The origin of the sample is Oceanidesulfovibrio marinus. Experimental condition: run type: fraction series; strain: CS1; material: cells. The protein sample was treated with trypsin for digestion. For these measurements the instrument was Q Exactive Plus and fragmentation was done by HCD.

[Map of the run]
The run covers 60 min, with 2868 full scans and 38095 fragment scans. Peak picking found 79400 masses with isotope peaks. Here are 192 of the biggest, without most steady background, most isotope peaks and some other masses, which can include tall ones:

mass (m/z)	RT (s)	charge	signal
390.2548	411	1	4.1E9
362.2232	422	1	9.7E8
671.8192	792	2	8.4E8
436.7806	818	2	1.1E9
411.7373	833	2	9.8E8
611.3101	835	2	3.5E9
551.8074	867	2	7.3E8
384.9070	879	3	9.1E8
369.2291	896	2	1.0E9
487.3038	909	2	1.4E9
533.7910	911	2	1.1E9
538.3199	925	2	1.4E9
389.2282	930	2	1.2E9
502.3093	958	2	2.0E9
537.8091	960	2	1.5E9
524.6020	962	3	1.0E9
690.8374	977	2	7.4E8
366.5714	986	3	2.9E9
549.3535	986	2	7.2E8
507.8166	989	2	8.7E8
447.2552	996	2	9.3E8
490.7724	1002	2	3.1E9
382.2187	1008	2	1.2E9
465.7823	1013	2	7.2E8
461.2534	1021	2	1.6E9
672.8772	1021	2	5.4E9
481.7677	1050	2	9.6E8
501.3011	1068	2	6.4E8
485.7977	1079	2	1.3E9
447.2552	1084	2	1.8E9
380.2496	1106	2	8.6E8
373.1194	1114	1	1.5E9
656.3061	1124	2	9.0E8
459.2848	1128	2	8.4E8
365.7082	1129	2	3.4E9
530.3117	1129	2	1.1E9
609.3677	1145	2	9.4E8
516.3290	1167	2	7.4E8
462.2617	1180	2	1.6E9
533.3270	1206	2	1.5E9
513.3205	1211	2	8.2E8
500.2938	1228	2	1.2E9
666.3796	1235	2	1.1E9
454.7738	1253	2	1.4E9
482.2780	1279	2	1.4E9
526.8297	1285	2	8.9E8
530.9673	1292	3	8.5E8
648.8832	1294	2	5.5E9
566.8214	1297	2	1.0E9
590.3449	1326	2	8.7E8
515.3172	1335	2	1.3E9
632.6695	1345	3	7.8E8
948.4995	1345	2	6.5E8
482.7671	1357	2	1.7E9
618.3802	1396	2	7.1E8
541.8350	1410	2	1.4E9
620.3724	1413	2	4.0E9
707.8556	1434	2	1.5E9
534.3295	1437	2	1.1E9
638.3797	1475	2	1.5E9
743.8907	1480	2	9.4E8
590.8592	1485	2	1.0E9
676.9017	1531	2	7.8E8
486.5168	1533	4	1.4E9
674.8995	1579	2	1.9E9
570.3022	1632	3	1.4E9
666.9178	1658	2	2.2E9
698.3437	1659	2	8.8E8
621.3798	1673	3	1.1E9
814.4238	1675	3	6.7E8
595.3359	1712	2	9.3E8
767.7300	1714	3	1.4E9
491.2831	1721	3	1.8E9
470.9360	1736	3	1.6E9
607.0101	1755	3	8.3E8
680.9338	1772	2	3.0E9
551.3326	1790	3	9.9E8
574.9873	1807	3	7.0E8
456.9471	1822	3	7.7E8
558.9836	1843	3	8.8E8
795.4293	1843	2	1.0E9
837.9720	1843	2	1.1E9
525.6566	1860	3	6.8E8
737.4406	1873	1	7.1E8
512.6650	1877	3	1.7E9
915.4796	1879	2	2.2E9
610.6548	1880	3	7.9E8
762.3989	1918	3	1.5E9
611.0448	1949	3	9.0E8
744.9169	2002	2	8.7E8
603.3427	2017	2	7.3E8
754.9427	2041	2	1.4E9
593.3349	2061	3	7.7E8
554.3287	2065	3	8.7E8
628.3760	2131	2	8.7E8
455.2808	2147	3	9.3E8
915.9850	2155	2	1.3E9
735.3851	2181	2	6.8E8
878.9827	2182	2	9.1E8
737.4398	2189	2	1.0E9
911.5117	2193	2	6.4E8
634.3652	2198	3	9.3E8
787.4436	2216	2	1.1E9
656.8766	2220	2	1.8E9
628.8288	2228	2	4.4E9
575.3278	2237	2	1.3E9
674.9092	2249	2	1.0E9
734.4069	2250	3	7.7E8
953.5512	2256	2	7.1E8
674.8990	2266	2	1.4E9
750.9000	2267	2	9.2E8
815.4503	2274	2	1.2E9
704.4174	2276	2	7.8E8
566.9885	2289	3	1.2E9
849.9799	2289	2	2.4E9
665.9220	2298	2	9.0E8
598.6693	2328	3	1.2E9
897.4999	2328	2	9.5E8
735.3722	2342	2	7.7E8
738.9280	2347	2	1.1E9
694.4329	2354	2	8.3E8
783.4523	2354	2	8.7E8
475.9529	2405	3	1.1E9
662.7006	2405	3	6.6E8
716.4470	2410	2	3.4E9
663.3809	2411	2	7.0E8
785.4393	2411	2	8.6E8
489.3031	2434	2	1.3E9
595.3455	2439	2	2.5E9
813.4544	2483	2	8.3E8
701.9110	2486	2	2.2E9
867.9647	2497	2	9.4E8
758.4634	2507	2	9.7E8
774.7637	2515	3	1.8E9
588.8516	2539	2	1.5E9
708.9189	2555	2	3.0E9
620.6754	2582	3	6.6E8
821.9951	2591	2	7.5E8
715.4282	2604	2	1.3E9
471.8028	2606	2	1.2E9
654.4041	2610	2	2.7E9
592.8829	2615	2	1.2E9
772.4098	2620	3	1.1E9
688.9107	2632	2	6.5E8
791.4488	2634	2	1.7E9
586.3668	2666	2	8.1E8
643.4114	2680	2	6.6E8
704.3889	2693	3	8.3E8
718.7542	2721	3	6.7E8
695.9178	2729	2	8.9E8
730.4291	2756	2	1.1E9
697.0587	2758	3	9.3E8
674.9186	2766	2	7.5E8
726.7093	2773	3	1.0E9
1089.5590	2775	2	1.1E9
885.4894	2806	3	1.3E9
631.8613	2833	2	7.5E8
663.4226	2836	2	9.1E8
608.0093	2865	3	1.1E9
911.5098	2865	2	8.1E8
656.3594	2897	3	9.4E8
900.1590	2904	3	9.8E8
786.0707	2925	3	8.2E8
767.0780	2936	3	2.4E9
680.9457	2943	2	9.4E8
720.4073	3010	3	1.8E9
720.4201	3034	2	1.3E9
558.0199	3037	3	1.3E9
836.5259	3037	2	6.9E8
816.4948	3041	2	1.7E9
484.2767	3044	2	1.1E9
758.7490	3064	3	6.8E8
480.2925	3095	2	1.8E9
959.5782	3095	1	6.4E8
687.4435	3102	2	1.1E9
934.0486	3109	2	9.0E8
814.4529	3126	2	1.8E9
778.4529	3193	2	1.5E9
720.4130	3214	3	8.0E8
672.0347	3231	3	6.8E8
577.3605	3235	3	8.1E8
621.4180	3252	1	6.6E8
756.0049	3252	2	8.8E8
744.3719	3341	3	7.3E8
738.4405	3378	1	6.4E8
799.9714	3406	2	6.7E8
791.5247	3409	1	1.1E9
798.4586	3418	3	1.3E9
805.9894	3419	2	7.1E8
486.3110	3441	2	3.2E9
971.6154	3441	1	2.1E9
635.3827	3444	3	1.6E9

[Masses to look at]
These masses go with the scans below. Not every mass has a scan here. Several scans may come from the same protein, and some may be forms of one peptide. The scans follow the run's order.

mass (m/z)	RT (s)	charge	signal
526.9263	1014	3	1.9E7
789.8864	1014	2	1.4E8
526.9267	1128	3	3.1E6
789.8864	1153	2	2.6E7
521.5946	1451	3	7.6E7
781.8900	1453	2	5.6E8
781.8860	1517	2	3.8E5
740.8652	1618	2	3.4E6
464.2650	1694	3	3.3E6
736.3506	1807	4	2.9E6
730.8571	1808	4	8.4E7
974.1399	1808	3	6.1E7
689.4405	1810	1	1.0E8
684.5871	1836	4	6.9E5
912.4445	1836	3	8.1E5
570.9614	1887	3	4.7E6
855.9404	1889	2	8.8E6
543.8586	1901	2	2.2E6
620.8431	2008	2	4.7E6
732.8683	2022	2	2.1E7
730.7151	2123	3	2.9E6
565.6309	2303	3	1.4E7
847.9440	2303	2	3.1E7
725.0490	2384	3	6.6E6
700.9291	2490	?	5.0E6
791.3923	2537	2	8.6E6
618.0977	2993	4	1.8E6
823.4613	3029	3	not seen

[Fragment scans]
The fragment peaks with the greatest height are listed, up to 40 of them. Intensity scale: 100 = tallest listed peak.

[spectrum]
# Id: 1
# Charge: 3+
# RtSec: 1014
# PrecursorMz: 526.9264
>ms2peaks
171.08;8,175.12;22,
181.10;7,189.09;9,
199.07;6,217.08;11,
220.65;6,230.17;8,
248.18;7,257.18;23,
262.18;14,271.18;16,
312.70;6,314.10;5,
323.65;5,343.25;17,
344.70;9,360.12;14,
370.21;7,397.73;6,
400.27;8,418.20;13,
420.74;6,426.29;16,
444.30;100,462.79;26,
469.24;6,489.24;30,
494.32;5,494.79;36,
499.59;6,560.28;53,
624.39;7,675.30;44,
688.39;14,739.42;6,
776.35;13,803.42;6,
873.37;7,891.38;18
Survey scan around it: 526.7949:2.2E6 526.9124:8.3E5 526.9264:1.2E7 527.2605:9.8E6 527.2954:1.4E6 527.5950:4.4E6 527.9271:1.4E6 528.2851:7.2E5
Fragment annotation: y1 +R = 175.12 | y3 +NE = 418.20 | y4 +A = 489.24 | y5 +A = 560.28 | y6 +D = 675.30 | y7 +T = 776.35 | y8 +D = 891.38 | b1 +[+229.1629]-I = 343.25 | b2 +T = 444.30 | b4 +PM[+15.9949] = 688.39 | b5 +D = 803.42 | y8-H2O = 873.37 | b2-H2O = 426.29 | b4-CH4SO = 624.39 | b5-CH4SO = 739.42 | internal-DT-CO = 189.09 | internal-DT-H2O = 199.07 | internal-DT = 217.08 | internal-PM[+15.9949]D = 360.12 | whole tag = 230.17
Top candidate: [+229.1629]-ITPM[+15.9949]DTDAANER (0.99)
Protein: DNA-binding protein (DQK91_02455, A0A6P1ZLI1)

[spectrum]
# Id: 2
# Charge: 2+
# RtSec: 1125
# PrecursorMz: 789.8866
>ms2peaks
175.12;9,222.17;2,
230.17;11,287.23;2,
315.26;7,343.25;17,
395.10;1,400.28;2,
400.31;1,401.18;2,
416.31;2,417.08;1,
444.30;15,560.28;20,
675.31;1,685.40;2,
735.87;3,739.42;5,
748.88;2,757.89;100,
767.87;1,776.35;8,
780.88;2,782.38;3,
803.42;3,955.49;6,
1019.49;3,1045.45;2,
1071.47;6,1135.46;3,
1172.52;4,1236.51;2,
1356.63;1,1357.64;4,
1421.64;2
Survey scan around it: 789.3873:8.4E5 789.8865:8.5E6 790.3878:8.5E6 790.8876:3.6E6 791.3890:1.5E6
Same neutral mass as scan 1, at another charge, but 2 min later. Shared peaks include scan 1's b1, b2, b5, y1, y5, y6 and y7.
Fragment annotation: y1 +R = 175.12 | y5 = 560.28 | y6 +D = 675.31 | y7 +T = 776.35 | y10 +PM[+15.9949]D = 1135.46 | y11 +T = 1236.51 | b1 +[+229.1629]-I = 343.25 | b2 +T = 444.30 | b5 +PM[+15.9949]D = 803.42 | b7 +TD = 1019.49 | y3-NH3 = 401.18 | y10-CH4SO = 1071.47 | y11-CH4SO = 1172.52 | b5-CH4SO = 739.42 | b7-CH4SO = 955.49 | a1 = 315.26 | a2 = 416.31 | precursor-CH4SO^2 = 757.89 | precursor-H2O^2 = 780.88 | whole tag = 230.17
Top candidate: [+229.1629]-ITPM[+15.9949]DTDAANER (0.99)
Protein: DNA-binding protein (DQK91_02455, A0A6P1ZLI1)

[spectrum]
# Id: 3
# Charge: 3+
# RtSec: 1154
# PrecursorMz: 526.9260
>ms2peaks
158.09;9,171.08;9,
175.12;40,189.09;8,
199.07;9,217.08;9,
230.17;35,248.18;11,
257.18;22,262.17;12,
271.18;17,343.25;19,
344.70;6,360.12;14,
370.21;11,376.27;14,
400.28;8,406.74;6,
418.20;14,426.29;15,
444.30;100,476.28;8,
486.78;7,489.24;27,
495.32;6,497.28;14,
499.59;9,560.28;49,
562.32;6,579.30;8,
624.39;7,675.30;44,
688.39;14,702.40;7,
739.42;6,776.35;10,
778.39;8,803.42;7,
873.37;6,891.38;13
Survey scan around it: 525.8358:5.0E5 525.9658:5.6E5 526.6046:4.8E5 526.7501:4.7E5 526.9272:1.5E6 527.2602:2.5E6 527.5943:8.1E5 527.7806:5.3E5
Same precursor as scan 1, but 2 min later. The peaks in common include scan 1's b5, y1, y3, y4, y5, y6, y7 and y8.
Fragment annotation: y1 +R = 175.12 | y3 +NE = 418.20 | y4 +A = 489.24 | y5 +A = 560.28 | y6 +D = 675.30 | y7 +T = 776.35 | y8 +D = 891.38 | b1 +[+229.1629]-I = 343.25 | b2 +T = 444.30 | b4 +PM[+15.9949] = 688.39 | b5 +D = 803.42 | y1-NH3 = 158.09 | y8-H2O = 873.37 | b2-H2O = 426.29 | b4-CH4SO = 624.39 | b5-CH4SO = 739.42 | internal-DT-CO = 189.09 | internal-DT-H2O = 199.07 | internal-DT = 217.08 | internal-PM[+15.9949]D = 360.12 | whole tag = 230.17
Top candidate: [+229.1629]-ITPM[+15.9949]DTDAANER (0.99)
Protein: DNA-binding protein (DQK91_02455, A0A6P1ZLI1)

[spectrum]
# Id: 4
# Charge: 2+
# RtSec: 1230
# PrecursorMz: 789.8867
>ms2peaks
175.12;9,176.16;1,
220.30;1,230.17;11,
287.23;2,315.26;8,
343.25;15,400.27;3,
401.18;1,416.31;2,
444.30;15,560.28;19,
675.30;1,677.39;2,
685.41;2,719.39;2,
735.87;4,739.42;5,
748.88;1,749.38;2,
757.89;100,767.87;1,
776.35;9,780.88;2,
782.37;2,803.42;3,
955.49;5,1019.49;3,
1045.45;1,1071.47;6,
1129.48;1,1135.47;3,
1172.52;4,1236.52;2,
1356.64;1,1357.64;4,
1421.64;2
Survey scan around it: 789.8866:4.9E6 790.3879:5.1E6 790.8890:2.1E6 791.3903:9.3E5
Same precursor as scan 2, but 2 min later. Shared peaks include that scan's b5, b7, y1, y5, y6, y7, y10 and y11.
Fragment annotation: y1 +R = 175.12 | y5 = 560.28 | y6 +D = 675.30 | y7 +T = 776.35 | y10 +PM[+15.9949]D = 1135.47 | y11 +T = 1236.52 | b1 +[+229.1629]-I = 343.25 | b2 +T = 444.30 | b5 +PM[+15.9949]D = 803.42 | b7 +TD = 1019.49 | y3-NH3 = 401.18 | y10-CH4SO = 1071.47 | y11-CH4SO = 1172.52 | b5-CH4SO = 739.42 | b7-CH4SO = 955.49 | a1 = 315.26 | a2 = 416.31 | precursor-CH4SO^2 = 757.89 | precursor-H2O^2 = 780.88 | whole tag = 230.17
Top candidate: [+229.1629]-ITPM[+15.9949]DTDAANER (0.99)
Protein: DNA-binding protein (DQK91_02455, A0A6P1ZLI1)

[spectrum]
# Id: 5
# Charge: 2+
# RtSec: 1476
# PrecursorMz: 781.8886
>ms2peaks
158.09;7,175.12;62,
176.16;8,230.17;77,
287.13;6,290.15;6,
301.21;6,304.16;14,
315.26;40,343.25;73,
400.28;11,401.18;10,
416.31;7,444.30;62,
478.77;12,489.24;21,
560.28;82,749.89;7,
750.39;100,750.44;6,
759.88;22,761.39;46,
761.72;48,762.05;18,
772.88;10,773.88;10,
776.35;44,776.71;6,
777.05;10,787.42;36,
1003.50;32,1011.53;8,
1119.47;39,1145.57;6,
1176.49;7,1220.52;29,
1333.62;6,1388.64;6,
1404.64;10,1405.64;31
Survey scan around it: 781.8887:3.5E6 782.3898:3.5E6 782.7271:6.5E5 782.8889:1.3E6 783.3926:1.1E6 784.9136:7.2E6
Compared with scan 3, this peptide measures about 15.99 Da lighter. Recurring here: scan 3's b1, b2, y1, y4, y5 and y7. Moved by the same mass: that scan's b5 to 787.42.
Fragment annotation: y1 +R = 175.12 | y2 +E = 304.16 | y4 +AN = 489.24 | y5 +A = 560.28 | y7 +TD = 776.35 | y10 +PMD = 1119.47 | y11 +T = 1220.52 | b1 +[+229.1629]-I = 343.25 | b2 +T = 444.30 | b5 +PMD = 787.42 | b7 +TD = 1003.50 | b9 +AA = 1145.57 | y1-NH3 = 158.09 | y2-NH3 = 287.13 | y3-NH3 = 401.18 | a1 = 315.26 | a2 = 416.31 | precursor-H2O^2 = 772.88 | whole tag = 230.17
Top candidate: [+229.1629]-ITPMDTDAANER (0.99)
Protein: DNA-binding protein (DQK91_02455, A0A6P1ZLI1)

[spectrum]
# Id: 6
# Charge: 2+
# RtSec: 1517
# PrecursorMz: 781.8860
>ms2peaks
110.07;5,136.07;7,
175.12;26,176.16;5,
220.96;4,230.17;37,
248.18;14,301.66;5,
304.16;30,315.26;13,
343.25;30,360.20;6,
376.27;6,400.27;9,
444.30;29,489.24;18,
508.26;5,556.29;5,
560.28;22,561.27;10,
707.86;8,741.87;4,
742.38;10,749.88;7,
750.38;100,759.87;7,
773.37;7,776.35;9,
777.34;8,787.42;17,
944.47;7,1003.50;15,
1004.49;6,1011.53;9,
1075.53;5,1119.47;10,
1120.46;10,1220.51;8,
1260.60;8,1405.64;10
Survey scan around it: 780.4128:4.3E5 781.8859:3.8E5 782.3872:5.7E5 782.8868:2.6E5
The same precursor as scan 5. The peaks in common include scan 5's b5, b7, y1, y2, y4, y5, y7 and y10.
Fragment annotation: y1 +R = 175.12 | y2 +E = 304.16 | y4 +AN = 489.24 | y5 +A = 560.28 | y7 +TD = 776.35 | y10 +PMD = 1119.47 | b1 +[+229.1629]-I = 343.25 | b2 +T = 444.30 | b5 +PMD = 787.42 | b7 +TD = 1003.50 | a1 = 315.26 | precursor-NH3^2 = 773.37 | whole tag = 230.17
Top candidate: [+229.1629]-ITPMDTDAANER (0.99)
Protein: DNA-binding protein (DQK91_02455, A0A6P1ZLI1)

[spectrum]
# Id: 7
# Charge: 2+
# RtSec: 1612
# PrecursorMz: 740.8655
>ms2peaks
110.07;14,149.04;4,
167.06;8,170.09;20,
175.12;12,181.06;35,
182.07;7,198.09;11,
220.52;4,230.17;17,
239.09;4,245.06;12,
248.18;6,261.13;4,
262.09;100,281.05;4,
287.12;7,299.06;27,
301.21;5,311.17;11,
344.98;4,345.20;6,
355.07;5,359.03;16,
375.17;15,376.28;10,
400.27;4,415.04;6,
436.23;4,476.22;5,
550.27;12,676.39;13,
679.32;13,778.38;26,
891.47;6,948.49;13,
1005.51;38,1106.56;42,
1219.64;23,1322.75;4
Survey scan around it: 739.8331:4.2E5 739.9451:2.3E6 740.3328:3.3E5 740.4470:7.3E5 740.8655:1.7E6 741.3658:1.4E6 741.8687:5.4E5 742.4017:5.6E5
Fragment annotation: y1 +R = 175.12 | y3 +NF = 436.23 | y4 +N = 550.27 | y5 +E = 679.32 | y6 +V = 778.38 | y7 +I = 891.47 | y8 +G = 948.49 | y9 +G = 1005.51 | y10 +T = 1106.56 | y11 +L = 1219.64 | b2 +NM[+15.9949] = 262.09 | b3 +L = 375.17 | b4 +T = 476.22 | b2-CH4SO = 198.09 | b2-NH3 = 245.06 | b3-CH4SO = 311.17 | internal-M[+15.9949]L = 261.13
Top candidate: NM[+15.9949]LTGGIVENNFR (0.99)
Protein: Elongation factor P (efp, A0A6P1ZJR4)

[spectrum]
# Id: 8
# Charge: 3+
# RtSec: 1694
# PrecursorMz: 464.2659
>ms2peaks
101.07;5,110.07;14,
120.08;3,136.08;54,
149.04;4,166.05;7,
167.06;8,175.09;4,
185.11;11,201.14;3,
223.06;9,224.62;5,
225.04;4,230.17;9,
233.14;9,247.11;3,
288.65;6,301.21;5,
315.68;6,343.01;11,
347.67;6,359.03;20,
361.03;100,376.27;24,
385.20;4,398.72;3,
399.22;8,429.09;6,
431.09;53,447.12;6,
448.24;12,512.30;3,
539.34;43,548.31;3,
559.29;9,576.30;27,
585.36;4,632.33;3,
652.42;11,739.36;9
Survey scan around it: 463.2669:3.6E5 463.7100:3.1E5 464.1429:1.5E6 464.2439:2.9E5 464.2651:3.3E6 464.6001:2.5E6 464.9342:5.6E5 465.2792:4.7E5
Fragment annotation: y1 +K[+229.1629] = 376.27 | y2 +Y = 539.34 | y3 +L = 652.42 | b1 +[+229.1629]-A = 301.21 | b2 +M[+15.9949] = 448.24 | b3 +Q = 576.30 | b4 +Y = 739.36 | b3-CH4SO = 512.30 | a3 = 548.31 | immonium Q = 101.07 | immonium Y = 136.08 | whole tag = 230.17
Top candidate: [+229.1629]-AM[+15.9949]QYLYK[+229.1629] (0.99)
Protein: Elongation factor P (efp, A0A6P1ZJR4)

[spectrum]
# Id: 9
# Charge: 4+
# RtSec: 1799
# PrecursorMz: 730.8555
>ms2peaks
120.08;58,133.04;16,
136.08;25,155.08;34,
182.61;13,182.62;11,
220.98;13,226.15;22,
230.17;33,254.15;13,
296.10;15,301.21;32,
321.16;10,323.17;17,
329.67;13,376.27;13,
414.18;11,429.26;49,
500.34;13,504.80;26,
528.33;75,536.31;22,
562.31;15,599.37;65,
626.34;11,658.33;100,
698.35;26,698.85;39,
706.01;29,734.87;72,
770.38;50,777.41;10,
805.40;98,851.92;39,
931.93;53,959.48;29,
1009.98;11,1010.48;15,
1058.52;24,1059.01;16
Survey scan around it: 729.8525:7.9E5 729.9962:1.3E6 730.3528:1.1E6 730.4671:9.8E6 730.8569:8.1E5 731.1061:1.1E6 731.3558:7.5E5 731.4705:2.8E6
Fragment annotation: y1 +K[+229.1629] = 376.27 | y2 +C[+57.0215] = 536.31 | y4^2 +K[+229.1629]D = 504.80 | y5^2 +D = 562.31 | y6^2 +Q = 626.34 | y8^2 +GC[+57.0215] = 734.87 | y9^2 +A = 770.38 | y10^2 +Y = 851.92 | y11^2 +C[+57.0215] = 931.93 | y13^2 +GV = 1009.98 | y14^3 +P = 706.01 | b1 +[+229.1629]-A = 301.21 | b4 +NQD = 658.33 | b5 +F = 805.40 | b7 +PG = 959.48 | a5 = 777.41 | internal-PG = 155.08 | internal-PGV = 254.15 | internal-PGVC[+57.0215] = 414.18 | immonium F = 120.08 | immonium C(cam) = 133.04 | immonium Y = 136.08 | whole tag = 230.17 | y13^2 iso1 = 1010.48
Top candidate: [+229.1629]-ANQDFPGVC[+57.0215]YAGC[+57.0215]QDK[+229.1629]DC[+57.0215]K[+229.1629] (0.98)
Protein: DNA-binding protein (DQK91_02455, A0A6P1ZLI1)

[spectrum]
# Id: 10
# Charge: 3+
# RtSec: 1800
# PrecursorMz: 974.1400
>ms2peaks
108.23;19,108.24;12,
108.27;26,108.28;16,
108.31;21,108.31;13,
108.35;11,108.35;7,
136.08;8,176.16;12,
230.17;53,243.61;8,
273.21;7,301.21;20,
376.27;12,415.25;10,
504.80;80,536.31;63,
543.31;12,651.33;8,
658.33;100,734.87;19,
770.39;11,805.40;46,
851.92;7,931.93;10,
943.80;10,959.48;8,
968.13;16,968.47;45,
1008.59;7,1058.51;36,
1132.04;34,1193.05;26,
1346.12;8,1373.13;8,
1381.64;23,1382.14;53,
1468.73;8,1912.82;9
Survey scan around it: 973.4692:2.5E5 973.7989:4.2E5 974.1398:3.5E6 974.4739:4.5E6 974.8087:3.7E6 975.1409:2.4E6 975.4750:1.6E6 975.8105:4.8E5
Same neutral mass as scan 9, in a different charge state and at about the same time. Recurring here: scan 9's b7, y1, y2, y4^2, y8^2, y9^2, y10^2 and y11^2.
Fragment annotation: y1 +K[+229.1629] = 376.27 | y2 +C[+57.0215] = 536.31 | y3 +D = 651.33 | y4 +K[+229.1629] = 1008.59 | y4^2 = 504.80 | y8 = 1468.73 | y8^2 = 734.87 | y9^2 +A = 770.39 | y10^2 +Y = 851.92 | y11^2 +C[+57.0215] = 931.93 | y14^2 +PGV = 1058.51 | y15^2 +F = 1132.04 | b1 +[+229.1629]-A = 301.21 | b2 +N = 415.25 | b3 +Q = 543.31 | b4 +D = 658.33 | b5 +F = 805.40 | b7 +PG = 959.48 | b10 +VC[+57.0215]Y = 1381.64 | b15 = 1912.82 | b17^2 +K[+229.1629]D = 1193.05 | a1 = 273.21 | precursor-H2O^3 = 968.13 | precursor-NH3^3 = 968.47 | immonium Y = 136.08 | whole tag = 230.17
Top candidate: [+229.1629]-ANQDFPGVC[+57.0215]YAGC[+57.0215]QDK[+229.1629]DC[+57.0215]K[+229.1629] (0.99)
Protein: DNA-binding protein (DQK91_02455, A0A6P1ZLI1)

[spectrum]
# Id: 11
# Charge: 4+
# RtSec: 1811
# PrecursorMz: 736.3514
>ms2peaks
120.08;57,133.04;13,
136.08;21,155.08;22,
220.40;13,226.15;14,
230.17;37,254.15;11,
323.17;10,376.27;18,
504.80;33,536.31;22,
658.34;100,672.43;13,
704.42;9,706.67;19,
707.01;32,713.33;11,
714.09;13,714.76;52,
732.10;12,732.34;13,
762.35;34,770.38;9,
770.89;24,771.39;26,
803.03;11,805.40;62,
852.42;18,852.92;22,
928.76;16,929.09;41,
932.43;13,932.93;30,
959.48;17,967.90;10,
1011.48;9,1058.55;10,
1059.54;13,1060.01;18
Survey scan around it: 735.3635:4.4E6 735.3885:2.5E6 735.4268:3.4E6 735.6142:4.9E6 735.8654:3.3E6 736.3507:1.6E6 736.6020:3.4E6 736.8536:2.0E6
Fragment annotation: y1 +K[+229.1629] = 376.27 | y2 +C[+57.0215] = 536.31 | y4^2 +K[+229.1629]D = 504.80 | y14^3 = 713.33 | y15^3 +F = 762.35 | b4 = 658.34 | b5 +F = 805.40 | b7 +PG = 959.48 | b8 +V = 1058.55 | precursor-NH3^4 = 732.10 | internal-PG = 155.08 | internal-PGV = 254.15 | immonium F = 120.08 | immonium C(cam) = 133.04 | immonium Y = 136.08 | whole tag = 230.17 | precursor-NH3^4 iso1 = 732.34
Top candidate: [+229.1629]-ANQDFPGVC[+57.0215]YAGC[+57.0215]QDK[+229.1629]DC[+57.0215]K[+229.1629] and a sodium ion in place of a proton (+21.982 Da), position not fixed by the fragments (0.40)
Protein: DNA-binding protein (DQK91_02455, A0A6P1ZLI1), if the peptide is right

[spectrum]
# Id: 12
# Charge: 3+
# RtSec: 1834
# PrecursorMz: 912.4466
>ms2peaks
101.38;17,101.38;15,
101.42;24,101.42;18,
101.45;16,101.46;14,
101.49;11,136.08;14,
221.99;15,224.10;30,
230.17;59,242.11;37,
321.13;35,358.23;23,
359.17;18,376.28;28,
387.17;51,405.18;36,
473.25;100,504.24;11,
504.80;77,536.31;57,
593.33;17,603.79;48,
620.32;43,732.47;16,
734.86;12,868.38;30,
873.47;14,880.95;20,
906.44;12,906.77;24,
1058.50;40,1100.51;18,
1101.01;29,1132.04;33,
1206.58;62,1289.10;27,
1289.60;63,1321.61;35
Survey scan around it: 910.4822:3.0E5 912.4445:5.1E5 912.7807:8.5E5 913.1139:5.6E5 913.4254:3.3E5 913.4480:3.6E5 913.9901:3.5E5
Against scan 9, this peptide measures about 185.07 Da lighter. The peaks in common include that scan's y1, y2, y4^2 and y8^2. Shifted by that mass: scan 9's b4 to 473.25 (b2 here), b5 to 620.32 (b3 here).
Fragment annotation: y1 +K[+229.1629] = 376.28 | y2 +C[+57.0215] = 536.31 | y4^2 +K[+229.1629]D = 504.80 | y8^2 = 734.86 | y14^2 = 1058.50 | y15^2 +F = 1132.04 | b1 +[+229.1629]-Q = 358.23 | b2 +D = 473.25 | b3 +F = 620.32 | b6 +PGV = 873.47 | b15^2 = 1100.51 | precursor-H2O^3 = 906.44 | precursor-NH3^3 = 906.77 | immonium Y = 136.08 | whole tag = 230.17 | b15^2 iso1 = 1101.01
Top candidate: [+229.1629]-QDFPGVC[+57.0215]YAGC[+57.0215]QDK[+229.1629]DC[+57.0215]K[+229.1629] (0.99)
Protein: DNA-binding protein (DQK91_02455, A0A6P1ZLI1)

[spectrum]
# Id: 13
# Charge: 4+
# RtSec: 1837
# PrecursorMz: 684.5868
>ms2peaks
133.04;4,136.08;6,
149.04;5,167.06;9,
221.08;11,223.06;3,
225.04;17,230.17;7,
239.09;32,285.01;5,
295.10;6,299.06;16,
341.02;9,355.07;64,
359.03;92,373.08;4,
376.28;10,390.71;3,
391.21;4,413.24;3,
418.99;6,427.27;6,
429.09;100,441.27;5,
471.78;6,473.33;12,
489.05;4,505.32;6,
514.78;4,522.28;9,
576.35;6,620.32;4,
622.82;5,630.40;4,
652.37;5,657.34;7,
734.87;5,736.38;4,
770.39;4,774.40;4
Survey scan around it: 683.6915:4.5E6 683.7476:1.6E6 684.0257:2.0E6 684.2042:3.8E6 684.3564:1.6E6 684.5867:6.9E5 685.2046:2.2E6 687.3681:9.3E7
Same neutral mass as scan 12, in a different charge state and at about the same time. Recurring here: that scan's b3, y1 and y8^2.
Fragment annotation: y1 +K[+229.1629] = 376.28 | y8^2 = 734.87 | y9^2 +A = 770.39 | b3 +[+229.1629]-QDF = 620.32 | b5 +PG = 774.40 | immonium C(cam) = 133.04 | immonium Y = 136.08 | whole tag = 230.17
Top candidate: [+229.1629]-QDFPGVC[+57.0215]YAGC[+57.0215]QDK[+229.1629]DC[+57.0215]K[+229.1629] (0.70)
Protein: DNA-binding protein (DQK91_02455, A0A6P1ZLI1), if the peptide is right

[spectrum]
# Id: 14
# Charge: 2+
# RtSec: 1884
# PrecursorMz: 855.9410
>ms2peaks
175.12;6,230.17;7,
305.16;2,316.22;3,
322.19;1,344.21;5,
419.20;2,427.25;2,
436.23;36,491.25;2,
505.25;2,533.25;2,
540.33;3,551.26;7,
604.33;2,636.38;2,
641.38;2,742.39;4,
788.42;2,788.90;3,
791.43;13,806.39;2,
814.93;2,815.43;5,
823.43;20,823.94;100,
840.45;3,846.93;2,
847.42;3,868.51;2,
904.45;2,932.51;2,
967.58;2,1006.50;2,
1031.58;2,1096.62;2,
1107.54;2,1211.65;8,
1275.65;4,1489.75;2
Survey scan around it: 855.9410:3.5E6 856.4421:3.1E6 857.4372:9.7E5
Fragment annotation: y1 +R = 175.12 | y2 +F = 322.19 | y3 +N = 436.23 | y4 +N[+0.9840] = 551.26 | y9 = 1006.50 | y10 +T = 1107.54 | b1 +[+229.1629]-N = 344.21 | b2 +M[+15.9949] = 491.25 | b3 +L = 604.33 | b7 = 932.51 | b8 +V = 1031.58 | b10 +EN[+0.9840] = 1275.65 | y2-NH3 = 305.16 | y3-NH3 = 419.20 | y4-H2O = 533.25 | b2-CH4SO = 427.25 | b3-CH4SO = 540.33 | b4-CH4SO = 641.38 | b7-CH4SO = 868.51 | b8-CH4SO = 967.58 | b9-CH4SO = 1096.62 | b10-CH4SO = 1211.65 | a1 = 316.22 | precursor-CH4SO^2 = 823.94 | precursor-H2O^2 = 846.93 | precursor-NH3^2 = 847.42 | whole tag = 230.17
Top candidate: [+229.1629]-NM[+15.9949]LTGGIVEN[+0.9840]NFR (0.99)
Protein: Elongation factor P (efp, A0A6P1ZJR4)

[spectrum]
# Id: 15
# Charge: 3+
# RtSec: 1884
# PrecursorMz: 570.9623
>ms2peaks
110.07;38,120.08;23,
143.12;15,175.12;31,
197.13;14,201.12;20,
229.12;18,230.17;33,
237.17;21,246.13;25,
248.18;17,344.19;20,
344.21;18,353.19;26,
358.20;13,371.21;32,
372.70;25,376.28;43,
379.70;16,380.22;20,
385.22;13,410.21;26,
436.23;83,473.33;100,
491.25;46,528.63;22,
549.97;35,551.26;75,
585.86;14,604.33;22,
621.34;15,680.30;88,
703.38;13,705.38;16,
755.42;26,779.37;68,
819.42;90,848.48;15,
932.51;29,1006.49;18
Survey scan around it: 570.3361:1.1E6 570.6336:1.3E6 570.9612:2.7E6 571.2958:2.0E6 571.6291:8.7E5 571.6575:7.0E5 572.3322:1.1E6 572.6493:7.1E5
Same neutral mass as scan 14, at another charge and at about the same time. The peaks in common include that scan's b1, b2, b3, b7, y1, y3, y4 and y9.
Fragment annotation: y1 +R = 175.12 | y3 +NF = 436.23 | y4 +N[+0.9840] = 551.26 | y5 +E = 680.30 | y6 +V = 779.37 | y9 +GGI = 1006.49 | b1 +[+229.1629]-N = 344.21 | b2 +M[+15.9949] = 491.25 | b3 +L = 604.33 | b4 +T = 705.38 | b6 +GG = 819.42 | b7 +I = 932.51 | b6-CH4SO = 755.42 | internal-VE-CO = 201.12 | internal-VE = 229.12 | immonium F = 120.08 | whole tag = 230.17
Top candidate: [+229.1629]-NM[+15.9949]LTGGIVEN[+0.9840]NFR (0.99)
Protein: Elongation factor P (efp, A0A6P1ZJR4)

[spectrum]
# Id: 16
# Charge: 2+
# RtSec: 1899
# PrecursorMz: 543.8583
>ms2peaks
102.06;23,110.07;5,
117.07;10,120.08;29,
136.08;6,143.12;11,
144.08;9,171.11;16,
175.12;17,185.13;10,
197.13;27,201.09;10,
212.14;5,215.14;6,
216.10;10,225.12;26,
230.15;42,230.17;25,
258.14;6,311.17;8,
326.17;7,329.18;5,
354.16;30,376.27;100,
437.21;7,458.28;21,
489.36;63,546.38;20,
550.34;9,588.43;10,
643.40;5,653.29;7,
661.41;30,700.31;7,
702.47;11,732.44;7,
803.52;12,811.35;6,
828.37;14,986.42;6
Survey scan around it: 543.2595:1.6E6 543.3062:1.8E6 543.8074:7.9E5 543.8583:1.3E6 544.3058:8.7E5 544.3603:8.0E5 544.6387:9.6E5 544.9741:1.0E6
Fragment annotation: y1 +K[+229.1629] = 376.27 | y2 +L = 489.36 | y3 +V = 588.43 | y4 +N = 702.47 | y5 +T = 803.52 | b2 +AV = 171.11 | a2 = 143.12 | internal-ITN-H2O = 311.17 | internal-ITN = 329.18 | whole tag = 230.17
Top candidate: AVITNVLK[+229.1629] (0.99)
Protein: DNA-binding protein (DQK91_02455, A0A6P1ZLI1)

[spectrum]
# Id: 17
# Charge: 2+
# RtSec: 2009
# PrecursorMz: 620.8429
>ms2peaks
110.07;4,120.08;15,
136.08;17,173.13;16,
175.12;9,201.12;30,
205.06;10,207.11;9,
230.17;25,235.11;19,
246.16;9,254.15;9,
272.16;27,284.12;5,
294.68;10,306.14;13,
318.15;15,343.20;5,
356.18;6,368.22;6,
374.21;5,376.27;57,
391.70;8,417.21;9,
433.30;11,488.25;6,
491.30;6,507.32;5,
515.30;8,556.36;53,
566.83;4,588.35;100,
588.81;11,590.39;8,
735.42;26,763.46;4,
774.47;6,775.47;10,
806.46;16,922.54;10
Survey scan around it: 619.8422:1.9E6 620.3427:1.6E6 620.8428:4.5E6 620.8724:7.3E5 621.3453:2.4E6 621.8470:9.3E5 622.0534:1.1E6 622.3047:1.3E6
Fragment annotation: y1 +K[+229.1629] = 376.27 | y2 +D = 491.30 | y3 +P = 588.35 | y4 +F = 735.42 | y4^2 = 368.22 | y5 +A = 806.46 | b2 +SL = 201.12 | b3 +A = 272.16 | b3-H2O = 254.15 | b4-H2O = 417.21 | b5-H2O = 488.25 | a2 = 173.13 | internal-AY-CO = 207.11 | internal-AY = 235.11 | internal-AYA = 306.14 | immonium F = 120.08 | immonium Y = 136.08 | whole tag = 230.17
Top candidate: SLAYAFPDK[+229.1629] (0.99)
Protein: DNA-binding protein (DQK91_02455, A0A6P1ZLI1)

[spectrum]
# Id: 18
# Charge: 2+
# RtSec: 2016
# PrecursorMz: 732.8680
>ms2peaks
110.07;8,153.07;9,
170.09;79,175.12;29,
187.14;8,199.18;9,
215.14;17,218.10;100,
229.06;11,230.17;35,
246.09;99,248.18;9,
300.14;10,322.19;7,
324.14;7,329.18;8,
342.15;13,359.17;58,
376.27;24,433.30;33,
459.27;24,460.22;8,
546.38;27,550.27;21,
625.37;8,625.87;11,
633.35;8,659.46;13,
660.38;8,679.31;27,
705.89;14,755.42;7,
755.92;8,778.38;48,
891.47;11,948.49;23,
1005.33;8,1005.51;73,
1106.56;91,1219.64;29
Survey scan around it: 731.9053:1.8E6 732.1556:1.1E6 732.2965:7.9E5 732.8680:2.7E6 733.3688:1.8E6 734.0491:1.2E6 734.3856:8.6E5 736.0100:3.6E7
Against scan 7, the neutral mass is about 15.99 Da lighter. Shared peaks include scan 7's y4, y5, y6, y7, y8, y9, y10 and y11. Shifted by that mass: that scan's b2 to 246.09, b3 to 359.17, b4 to 460.22.
Fragment annotation: y1 +R = 175.12 | y2 +F = 322.19 | y4 +NN = 550.27 | y5 +E = 679.31 | y6 +V = 778.38 | y7 +I = 891.47 | y8 +G = 948.49 | y9 +G = 1005.51 | y10 +T = 1106.56 | y11 +L = 1219.64 | b2 +NM = 246.09 | b3 +L = 359.17 | b4 +T = 460.22 | b2-NH3 = 229.06 | b3-NH3 = 342.15 | a2 = 218.10 | internal-LT-CO = 187.14 | internal-LT = 215.14 | internal-LTGG = 329.18
Top candidate: NMLTGGIVENNFR (0.99)
Protein: Elongation factor P (efp, A0A6P1ZJR4)

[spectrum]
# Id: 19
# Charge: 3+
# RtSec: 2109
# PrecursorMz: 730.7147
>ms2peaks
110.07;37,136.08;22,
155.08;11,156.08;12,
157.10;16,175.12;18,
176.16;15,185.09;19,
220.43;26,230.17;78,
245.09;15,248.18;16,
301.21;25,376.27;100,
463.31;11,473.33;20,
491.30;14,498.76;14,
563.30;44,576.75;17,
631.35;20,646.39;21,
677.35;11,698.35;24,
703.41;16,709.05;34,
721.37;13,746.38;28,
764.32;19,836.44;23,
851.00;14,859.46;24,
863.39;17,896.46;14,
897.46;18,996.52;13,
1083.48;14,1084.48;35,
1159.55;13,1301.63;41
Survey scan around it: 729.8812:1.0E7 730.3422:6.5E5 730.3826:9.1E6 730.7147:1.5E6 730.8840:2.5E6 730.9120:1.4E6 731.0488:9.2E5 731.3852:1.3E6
Fragment annotation: no ion series assigned
Top candidate: unidentified

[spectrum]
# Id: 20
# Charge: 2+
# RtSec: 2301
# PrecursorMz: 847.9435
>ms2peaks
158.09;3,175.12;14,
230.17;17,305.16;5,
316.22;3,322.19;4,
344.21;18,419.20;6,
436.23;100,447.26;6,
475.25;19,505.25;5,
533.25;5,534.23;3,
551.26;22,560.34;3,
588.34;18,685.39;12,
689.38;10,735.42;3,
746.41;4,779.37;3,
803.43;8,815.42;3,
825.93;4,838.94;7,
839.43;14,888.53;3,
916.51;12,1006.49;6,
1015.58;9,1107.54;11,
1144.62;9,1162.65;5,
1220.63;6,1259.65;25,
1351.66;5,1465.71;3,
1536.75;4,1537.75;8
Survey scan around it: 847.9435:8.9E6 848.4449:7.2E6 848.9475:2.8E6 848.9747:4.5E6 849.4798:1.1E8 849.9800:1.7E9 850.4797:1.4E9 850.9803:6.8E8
Compared with scan 15, the neutral mass is about 15.99 Da lighter. The peaks in common include scan 15's b1, y1, y3, y4, y6 and y9. Moved by the same mass: that scan's b2 to 475.25, b3 to 588.34, b4 to 689.38, b6 to 803.43, b7 to 916.51.
Fragment annotation: y1 +R = 175.12 | y2 +F = 322.19 | y3 +N = 436.23 | y4 +N[+0.9840] = 551.26 | y6 +VE = 779.37 | y9 +GGI = 1006.49 | y10 +T = 1107.54 | y11 +L = 1220.63 | y12 +M = 1351.66 | b1 +[+229.1629]-N = 344.21 | b2 +M = 475.25 | b3 +L = 588.34 | b4 +T = 689.38 | b5 +G = 746.41 | b6 +G = 803.43 | b7 +I = 916.51 | b8 +V = 1015.58 | b9 +E = 1144.62 | b10 +N[+0.9840] = 1259.65 | y1-NH3 = 158.09 | y2-NH3 = 305.16 | y3-NH3 = 419.20 | y4-H2O = 533.25 | y4-NH3 = 534.23 | a1 = 316.22 | a2 = 447.26 | a3 = 560.34 | precursor-H2O^2 = 838.94 | precursor-NH3^2 = 839.43 | whole tag = 230.17
Top candidate: [+229.1629]-NMLTGGIVEN[+0.9840]NFR (0.99)
Protein: Elongation factor P (efp, A0A6P1ZJR4)

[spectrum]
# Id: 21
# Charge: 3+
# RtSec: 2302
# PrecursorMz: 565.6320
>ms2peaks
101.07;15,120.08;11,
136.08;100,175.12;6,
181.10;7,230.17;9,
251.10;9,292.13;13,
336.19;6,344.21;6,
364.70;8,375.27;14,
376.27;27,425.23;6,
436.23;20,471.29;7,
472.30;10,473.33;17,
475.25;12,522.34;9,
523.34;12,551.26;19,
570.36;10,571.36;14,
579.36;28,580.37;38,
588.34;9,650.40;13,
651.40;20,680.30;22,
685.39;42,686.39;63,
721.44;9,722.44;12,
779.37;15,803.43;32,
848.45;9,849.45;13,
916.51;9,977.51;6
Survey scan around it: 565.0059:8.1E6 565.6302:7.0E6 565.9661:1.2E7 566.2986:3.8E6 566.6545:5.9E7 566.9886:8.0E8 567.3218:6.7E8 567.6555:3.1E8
The same neutral mass as scan 20, in a different charge state and at about the same time. Shared peaks include scan 20's b2, b3, b6, b7, y1, y3, y4 and y6.
Fragment annotation: y1 +R = 175.12 | y3 +NF = 436.23 | y4 +N[+0.9840] = 551.26 | y5 +E = 680.30 | y6 +V = 779.37 | b1 +[+229.1629]-N = 344.21 | b2 +M = 475.25 | b3 +L = 588.34 | b6 +TGG = 803.43 | b7 +I = 916.51 | immonium F = 120.08 | whole tag = 230.17
Top candidate: [+229.1629]-NMLTGGIVEN[+0.9840]NFR (0.98)
Protein: Elongation factor P (efp, A0A6P1ZJR4)

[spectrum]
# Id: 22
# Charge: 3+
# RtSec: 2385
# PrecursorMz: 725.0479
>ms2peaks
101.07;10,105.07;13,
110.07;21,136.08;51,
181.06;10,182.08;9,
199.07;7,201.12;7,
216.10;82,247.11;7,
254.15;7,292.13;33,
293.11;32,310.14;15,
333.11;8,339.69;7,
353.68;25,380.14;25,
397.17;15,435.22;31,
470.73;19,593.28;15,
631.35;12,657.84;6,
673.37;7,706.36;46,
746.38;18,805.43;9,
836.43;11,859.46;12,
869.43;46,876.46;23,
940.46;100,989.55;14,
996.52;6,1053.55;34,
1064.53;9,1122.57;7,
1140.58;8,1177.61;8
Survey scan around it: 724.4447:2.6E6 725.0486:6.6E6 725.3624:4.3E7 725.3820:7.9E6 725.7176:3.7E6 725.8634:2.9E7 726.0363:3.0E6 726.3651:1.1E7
Fragment annotation: y7 = 631.35 | y8 +N[+0.9840] = 746.38 | y9 +L = 859.46 | y10 +H = 996.52 | b4 = 673.37 | b5 +Y = 836.43 | b7 +PM = 1064.53 | b8 +I = 1177.61 | b9^2 +H = 657.84 | immonium Q = 101.07 | immonium H = 110.07 | immonium Y = 136.08
Top candidate: [+229.1629]-DLQSYPMIHLN[+0.9840]GTGAVAR (0.90)
Protein: SufD family Fe-S cluster assembly protein (DQK91_11755, A0A6P1ZIQ2)

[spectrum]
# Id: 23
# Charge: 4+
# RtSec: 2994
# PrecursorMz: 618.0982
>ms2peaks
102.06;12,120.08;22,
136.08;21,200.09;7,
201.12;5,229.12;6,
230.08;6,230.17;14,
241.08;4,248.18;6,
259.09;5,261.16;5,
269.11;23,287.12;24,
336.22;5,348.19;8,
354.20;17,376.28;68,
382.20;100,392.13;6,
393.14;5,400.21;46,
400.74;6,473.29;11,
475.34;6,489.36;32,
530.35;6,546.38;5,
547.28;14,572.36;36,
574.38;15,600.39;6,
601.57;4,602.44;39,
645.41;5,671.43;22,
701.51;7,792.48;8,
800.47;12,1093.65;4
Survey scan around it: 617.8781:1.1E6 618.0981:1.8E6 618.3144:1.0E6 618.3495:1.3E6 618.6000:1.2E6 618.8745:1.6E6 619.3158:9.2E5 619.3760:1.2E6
Fragment annotation: y1 +K[+229.1629] = 376.28 | y2 +L = 489.36 | y3 +L = 602.44 | y4 +V = 701.51 | y7 +N[+0.9840]NY = 1093.65 | b3 +[+229.1629]-TAA = 473.29 | b4 +V = 572.36 | b5 +V = 671.43 | b6 +E = 800.47 | internal-VE-CO = 201.12 | internal-VE = 229.12 | internal-N[+0.9840]N = 230.08 | internal-EE-H2O = 241.08 | internal-EE = 259.09 | internal-N[+0.9840]NY = 393.14 | immonium E = 102.06 | immonium F = 120.08 | immonium Y = 136.08 | whole tag = 230.17
Top candidate: [+229.1629]-TAAVVEEGGSFVN[+0.9840]NYVLLK[+229.1629] (0.45) or [+229.1629]-TAAVVEEGGSFVNN[+0.9840]YVLLK[+229.1629] (0.45)
Protein: SufD family Fe-S cluster assembly protein (DQK91_11755, A0A6P1ZIQ2)

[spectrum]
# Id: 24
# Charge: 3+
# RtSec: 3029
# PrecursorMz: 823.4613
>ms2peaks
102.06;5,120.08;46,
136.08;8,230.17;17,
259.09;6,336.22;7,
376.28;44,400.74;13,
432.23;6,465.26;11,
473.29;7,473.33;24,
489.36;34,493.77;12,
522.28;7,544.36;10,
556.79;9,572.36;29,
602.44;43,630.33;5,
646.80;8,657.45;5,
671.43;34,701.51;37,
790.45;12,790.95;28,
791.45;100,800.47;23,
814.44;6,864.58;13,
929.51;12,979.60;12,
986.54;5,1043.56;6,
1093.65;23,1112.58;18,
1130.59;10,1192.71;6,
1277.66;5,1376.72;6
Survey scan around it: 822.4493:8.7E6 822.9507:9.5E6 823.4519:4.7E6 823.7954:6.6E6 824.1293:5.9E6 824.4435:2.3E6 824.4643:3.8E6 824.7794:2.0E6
Fragment annotation: y1 +K[+229.1629] = 376.28 | y2 +L = 489.36 | y3 +L = 602.44 | y4 +V = 701.51 | y5 +Y = 864.58 | b3 +[+229.1629]-TAA = 473.29 | b4 +V = 572.36 | b5 +V = 671.43 | b6 +E = 800.47 | b7 +E = 929.51 | b8 +G = 986.54 | b9 +G = 1043.56 | b10 +S = 1130.59 | b11 +F = 1277.66 | b12 +V = 1376.72 | b10-H2O = 1112.58 | a4 = 544.36 | internal-EE = 259.09 | immonium E = 102.06 | immonium F = 120.08 | immonium Y = 136.08 | whole tag = 230.17
Top candidate: [+229.1629]-TAAVVEEGGSFVNNYVLLK[+229.1629] (0.90)
Protein: SufD family Fe-S cluster assembly protein (DQK91_11755, A0A6P1ZIQ2)

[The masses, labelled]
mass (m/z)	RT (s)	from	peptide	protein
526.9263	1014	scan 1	[+229.1629]-ITPM[+15.9949]DTDAANER	DNA-binding protein (A0A6P1ZLI1)
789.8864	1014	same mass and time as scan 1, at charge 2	[+229.1629]-ITPM[+15.9949]DTDAANER	DNA-binding protein (A0A6P1ZLI1)
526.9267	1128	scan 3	[+229.1629]-ITPM[+15.9949]DTDAANER	DNA-binding protein (A0A6P1ZLI1)
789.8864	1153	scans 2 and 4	[+229.1629]-ITPM[+15.9949]DTDAANER	DNA-binding protein (A0A6P1ZLI1)
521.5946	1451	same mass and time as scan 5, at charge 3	[+229.1629]-ITPMDTDAANER	DNA-binding protein (A0A6P1ZLI1)
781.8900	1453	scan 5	[+229.1629]-ITPMDTDAANER	DNA-binding protein (A0A6P1ZLI1)
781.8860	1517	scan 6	[+229.1629]-ITPMDTDAANER	DNA-binding protein (A0A6P1ZLI1)
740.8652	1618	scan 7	NM[+15.9949]LTGGIVENNFR	efp
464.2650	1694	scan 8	[+229.1629]-AM[+15.9949]QYLYK[+229.1629]	efp
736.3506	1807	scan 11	[+229.1629]-ANQDFPGVC[+57.0215]YAGC[+57.0215]QDK[+229.1629]DC[+57.0215]K[+229.1629], carrying a sodium ion in place of a proton (+21.982 Da) at an undetermined site (only a guess)	DNA-binding protein (A0A6P1ZLI1), if the peptide is right
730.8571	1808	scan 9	[+229.1629]-ANQDFPGVC[+57.0215]YAGC[+57.0215]QDK[+229.1629]DC[+57.0215]K[+229.1629]	DNA-binding protein (A0A6P1ZLI1)
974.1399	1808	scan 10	[+229.1629]-ANQDFPGVC[+57.0215]YAGC[+57.0215]QDK[+229.1629]DC[+57.0215]K[+229.1629]	DNA-binding protein (A0A6P1ZLI1)
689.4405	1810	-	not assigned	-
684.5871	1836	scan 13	[+229.1629]-QDFPGVC[+57.0215]YAGC[+57.0215]QDK[+229.1629]DC[+57.0215]K[+229.1629] (uncertain)	DNA-binding protein (A0A6P1ZLI1), if the peptide is right
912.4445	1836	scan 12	[+229.1629]-QDFPGVC[+57.0215]YAGC[+57.0215]QDK[+229.1629]DC[+57.0215]K[+229.1629]	DNA-binding protein (A0A6P1ZLI1)
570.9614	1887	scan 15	[+229.1629]-NM[+15.9949]LTGGIVEN[+0.9840]NFR	efp
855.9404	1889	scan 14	[+229.1629]-NM[+15.9949]LTGGIVEN[+0.9840]NFR	efp
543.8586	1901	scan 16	AVITNVLK[+229.1629]	DNA-binding protein (A0A6P1ZLI1)
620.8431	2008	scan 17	SLAYAFPDK[+229.1629]	DNA-binding protein (A0A6P1ZLI1)
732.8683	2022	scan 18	NMLTGGIVENNFR	efp
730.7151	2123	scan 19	not assigned	-
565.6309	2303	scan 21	[+229.1629]-NMLTGGIVEN[+0.9840]NFR	efp
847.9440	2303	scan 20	[+229.1629]-NMLTGGIVEN[+0.9840]NFR	efp
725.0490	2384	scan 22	[+229.1629]-DLQSYPMIHLN[+0.9840]GTGAVAR	SufD family Fe-S cluster assembly protein (A0A6P1ZIQ2)
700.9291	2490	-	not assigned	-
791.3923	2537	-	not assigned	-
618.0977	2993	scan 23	[+229.1629]-TAAVVEEGGSFVN[+0.9840]NYVLLK[+229.1629] (uncertain)	SufD family Fe-S cluster assembly protein (A0A6P1ZIQ2)
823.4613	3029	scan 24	[+229.1629]-TAAVVEEGGSFVNNYVLLK[+229.1629]	SufD family Fe-S cluster assembly protein (A0A6P1ZIQ2)

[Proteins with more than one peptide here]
- Scans 1, 2, 3, 4, 5, 6, 9, 10, 12, 16 and 17: 5 peptides of DNA-binding protein (DQK91_02455, A0A6P1ZLI1). These scans cover residues 2-32, 47-55 and 71-78 of its 116 residues. Scans 11 and 13 may belong here too.
- Scans 7, 8, 14, 15, 18, 20 and 21: 2 peptides of Elongation factor P (efp, A0A6P1ZJR4). These scans cover residues 43-55 and 69-75 of its 188 residues.
- Scans 22, 23 and 24: 2 peptides of SufD family Fe-S cluster assembly protein (DQK91_11755, A0A6P1ZIQ2). These scans cover residues 201-219 and 223-240 of its 388 residues.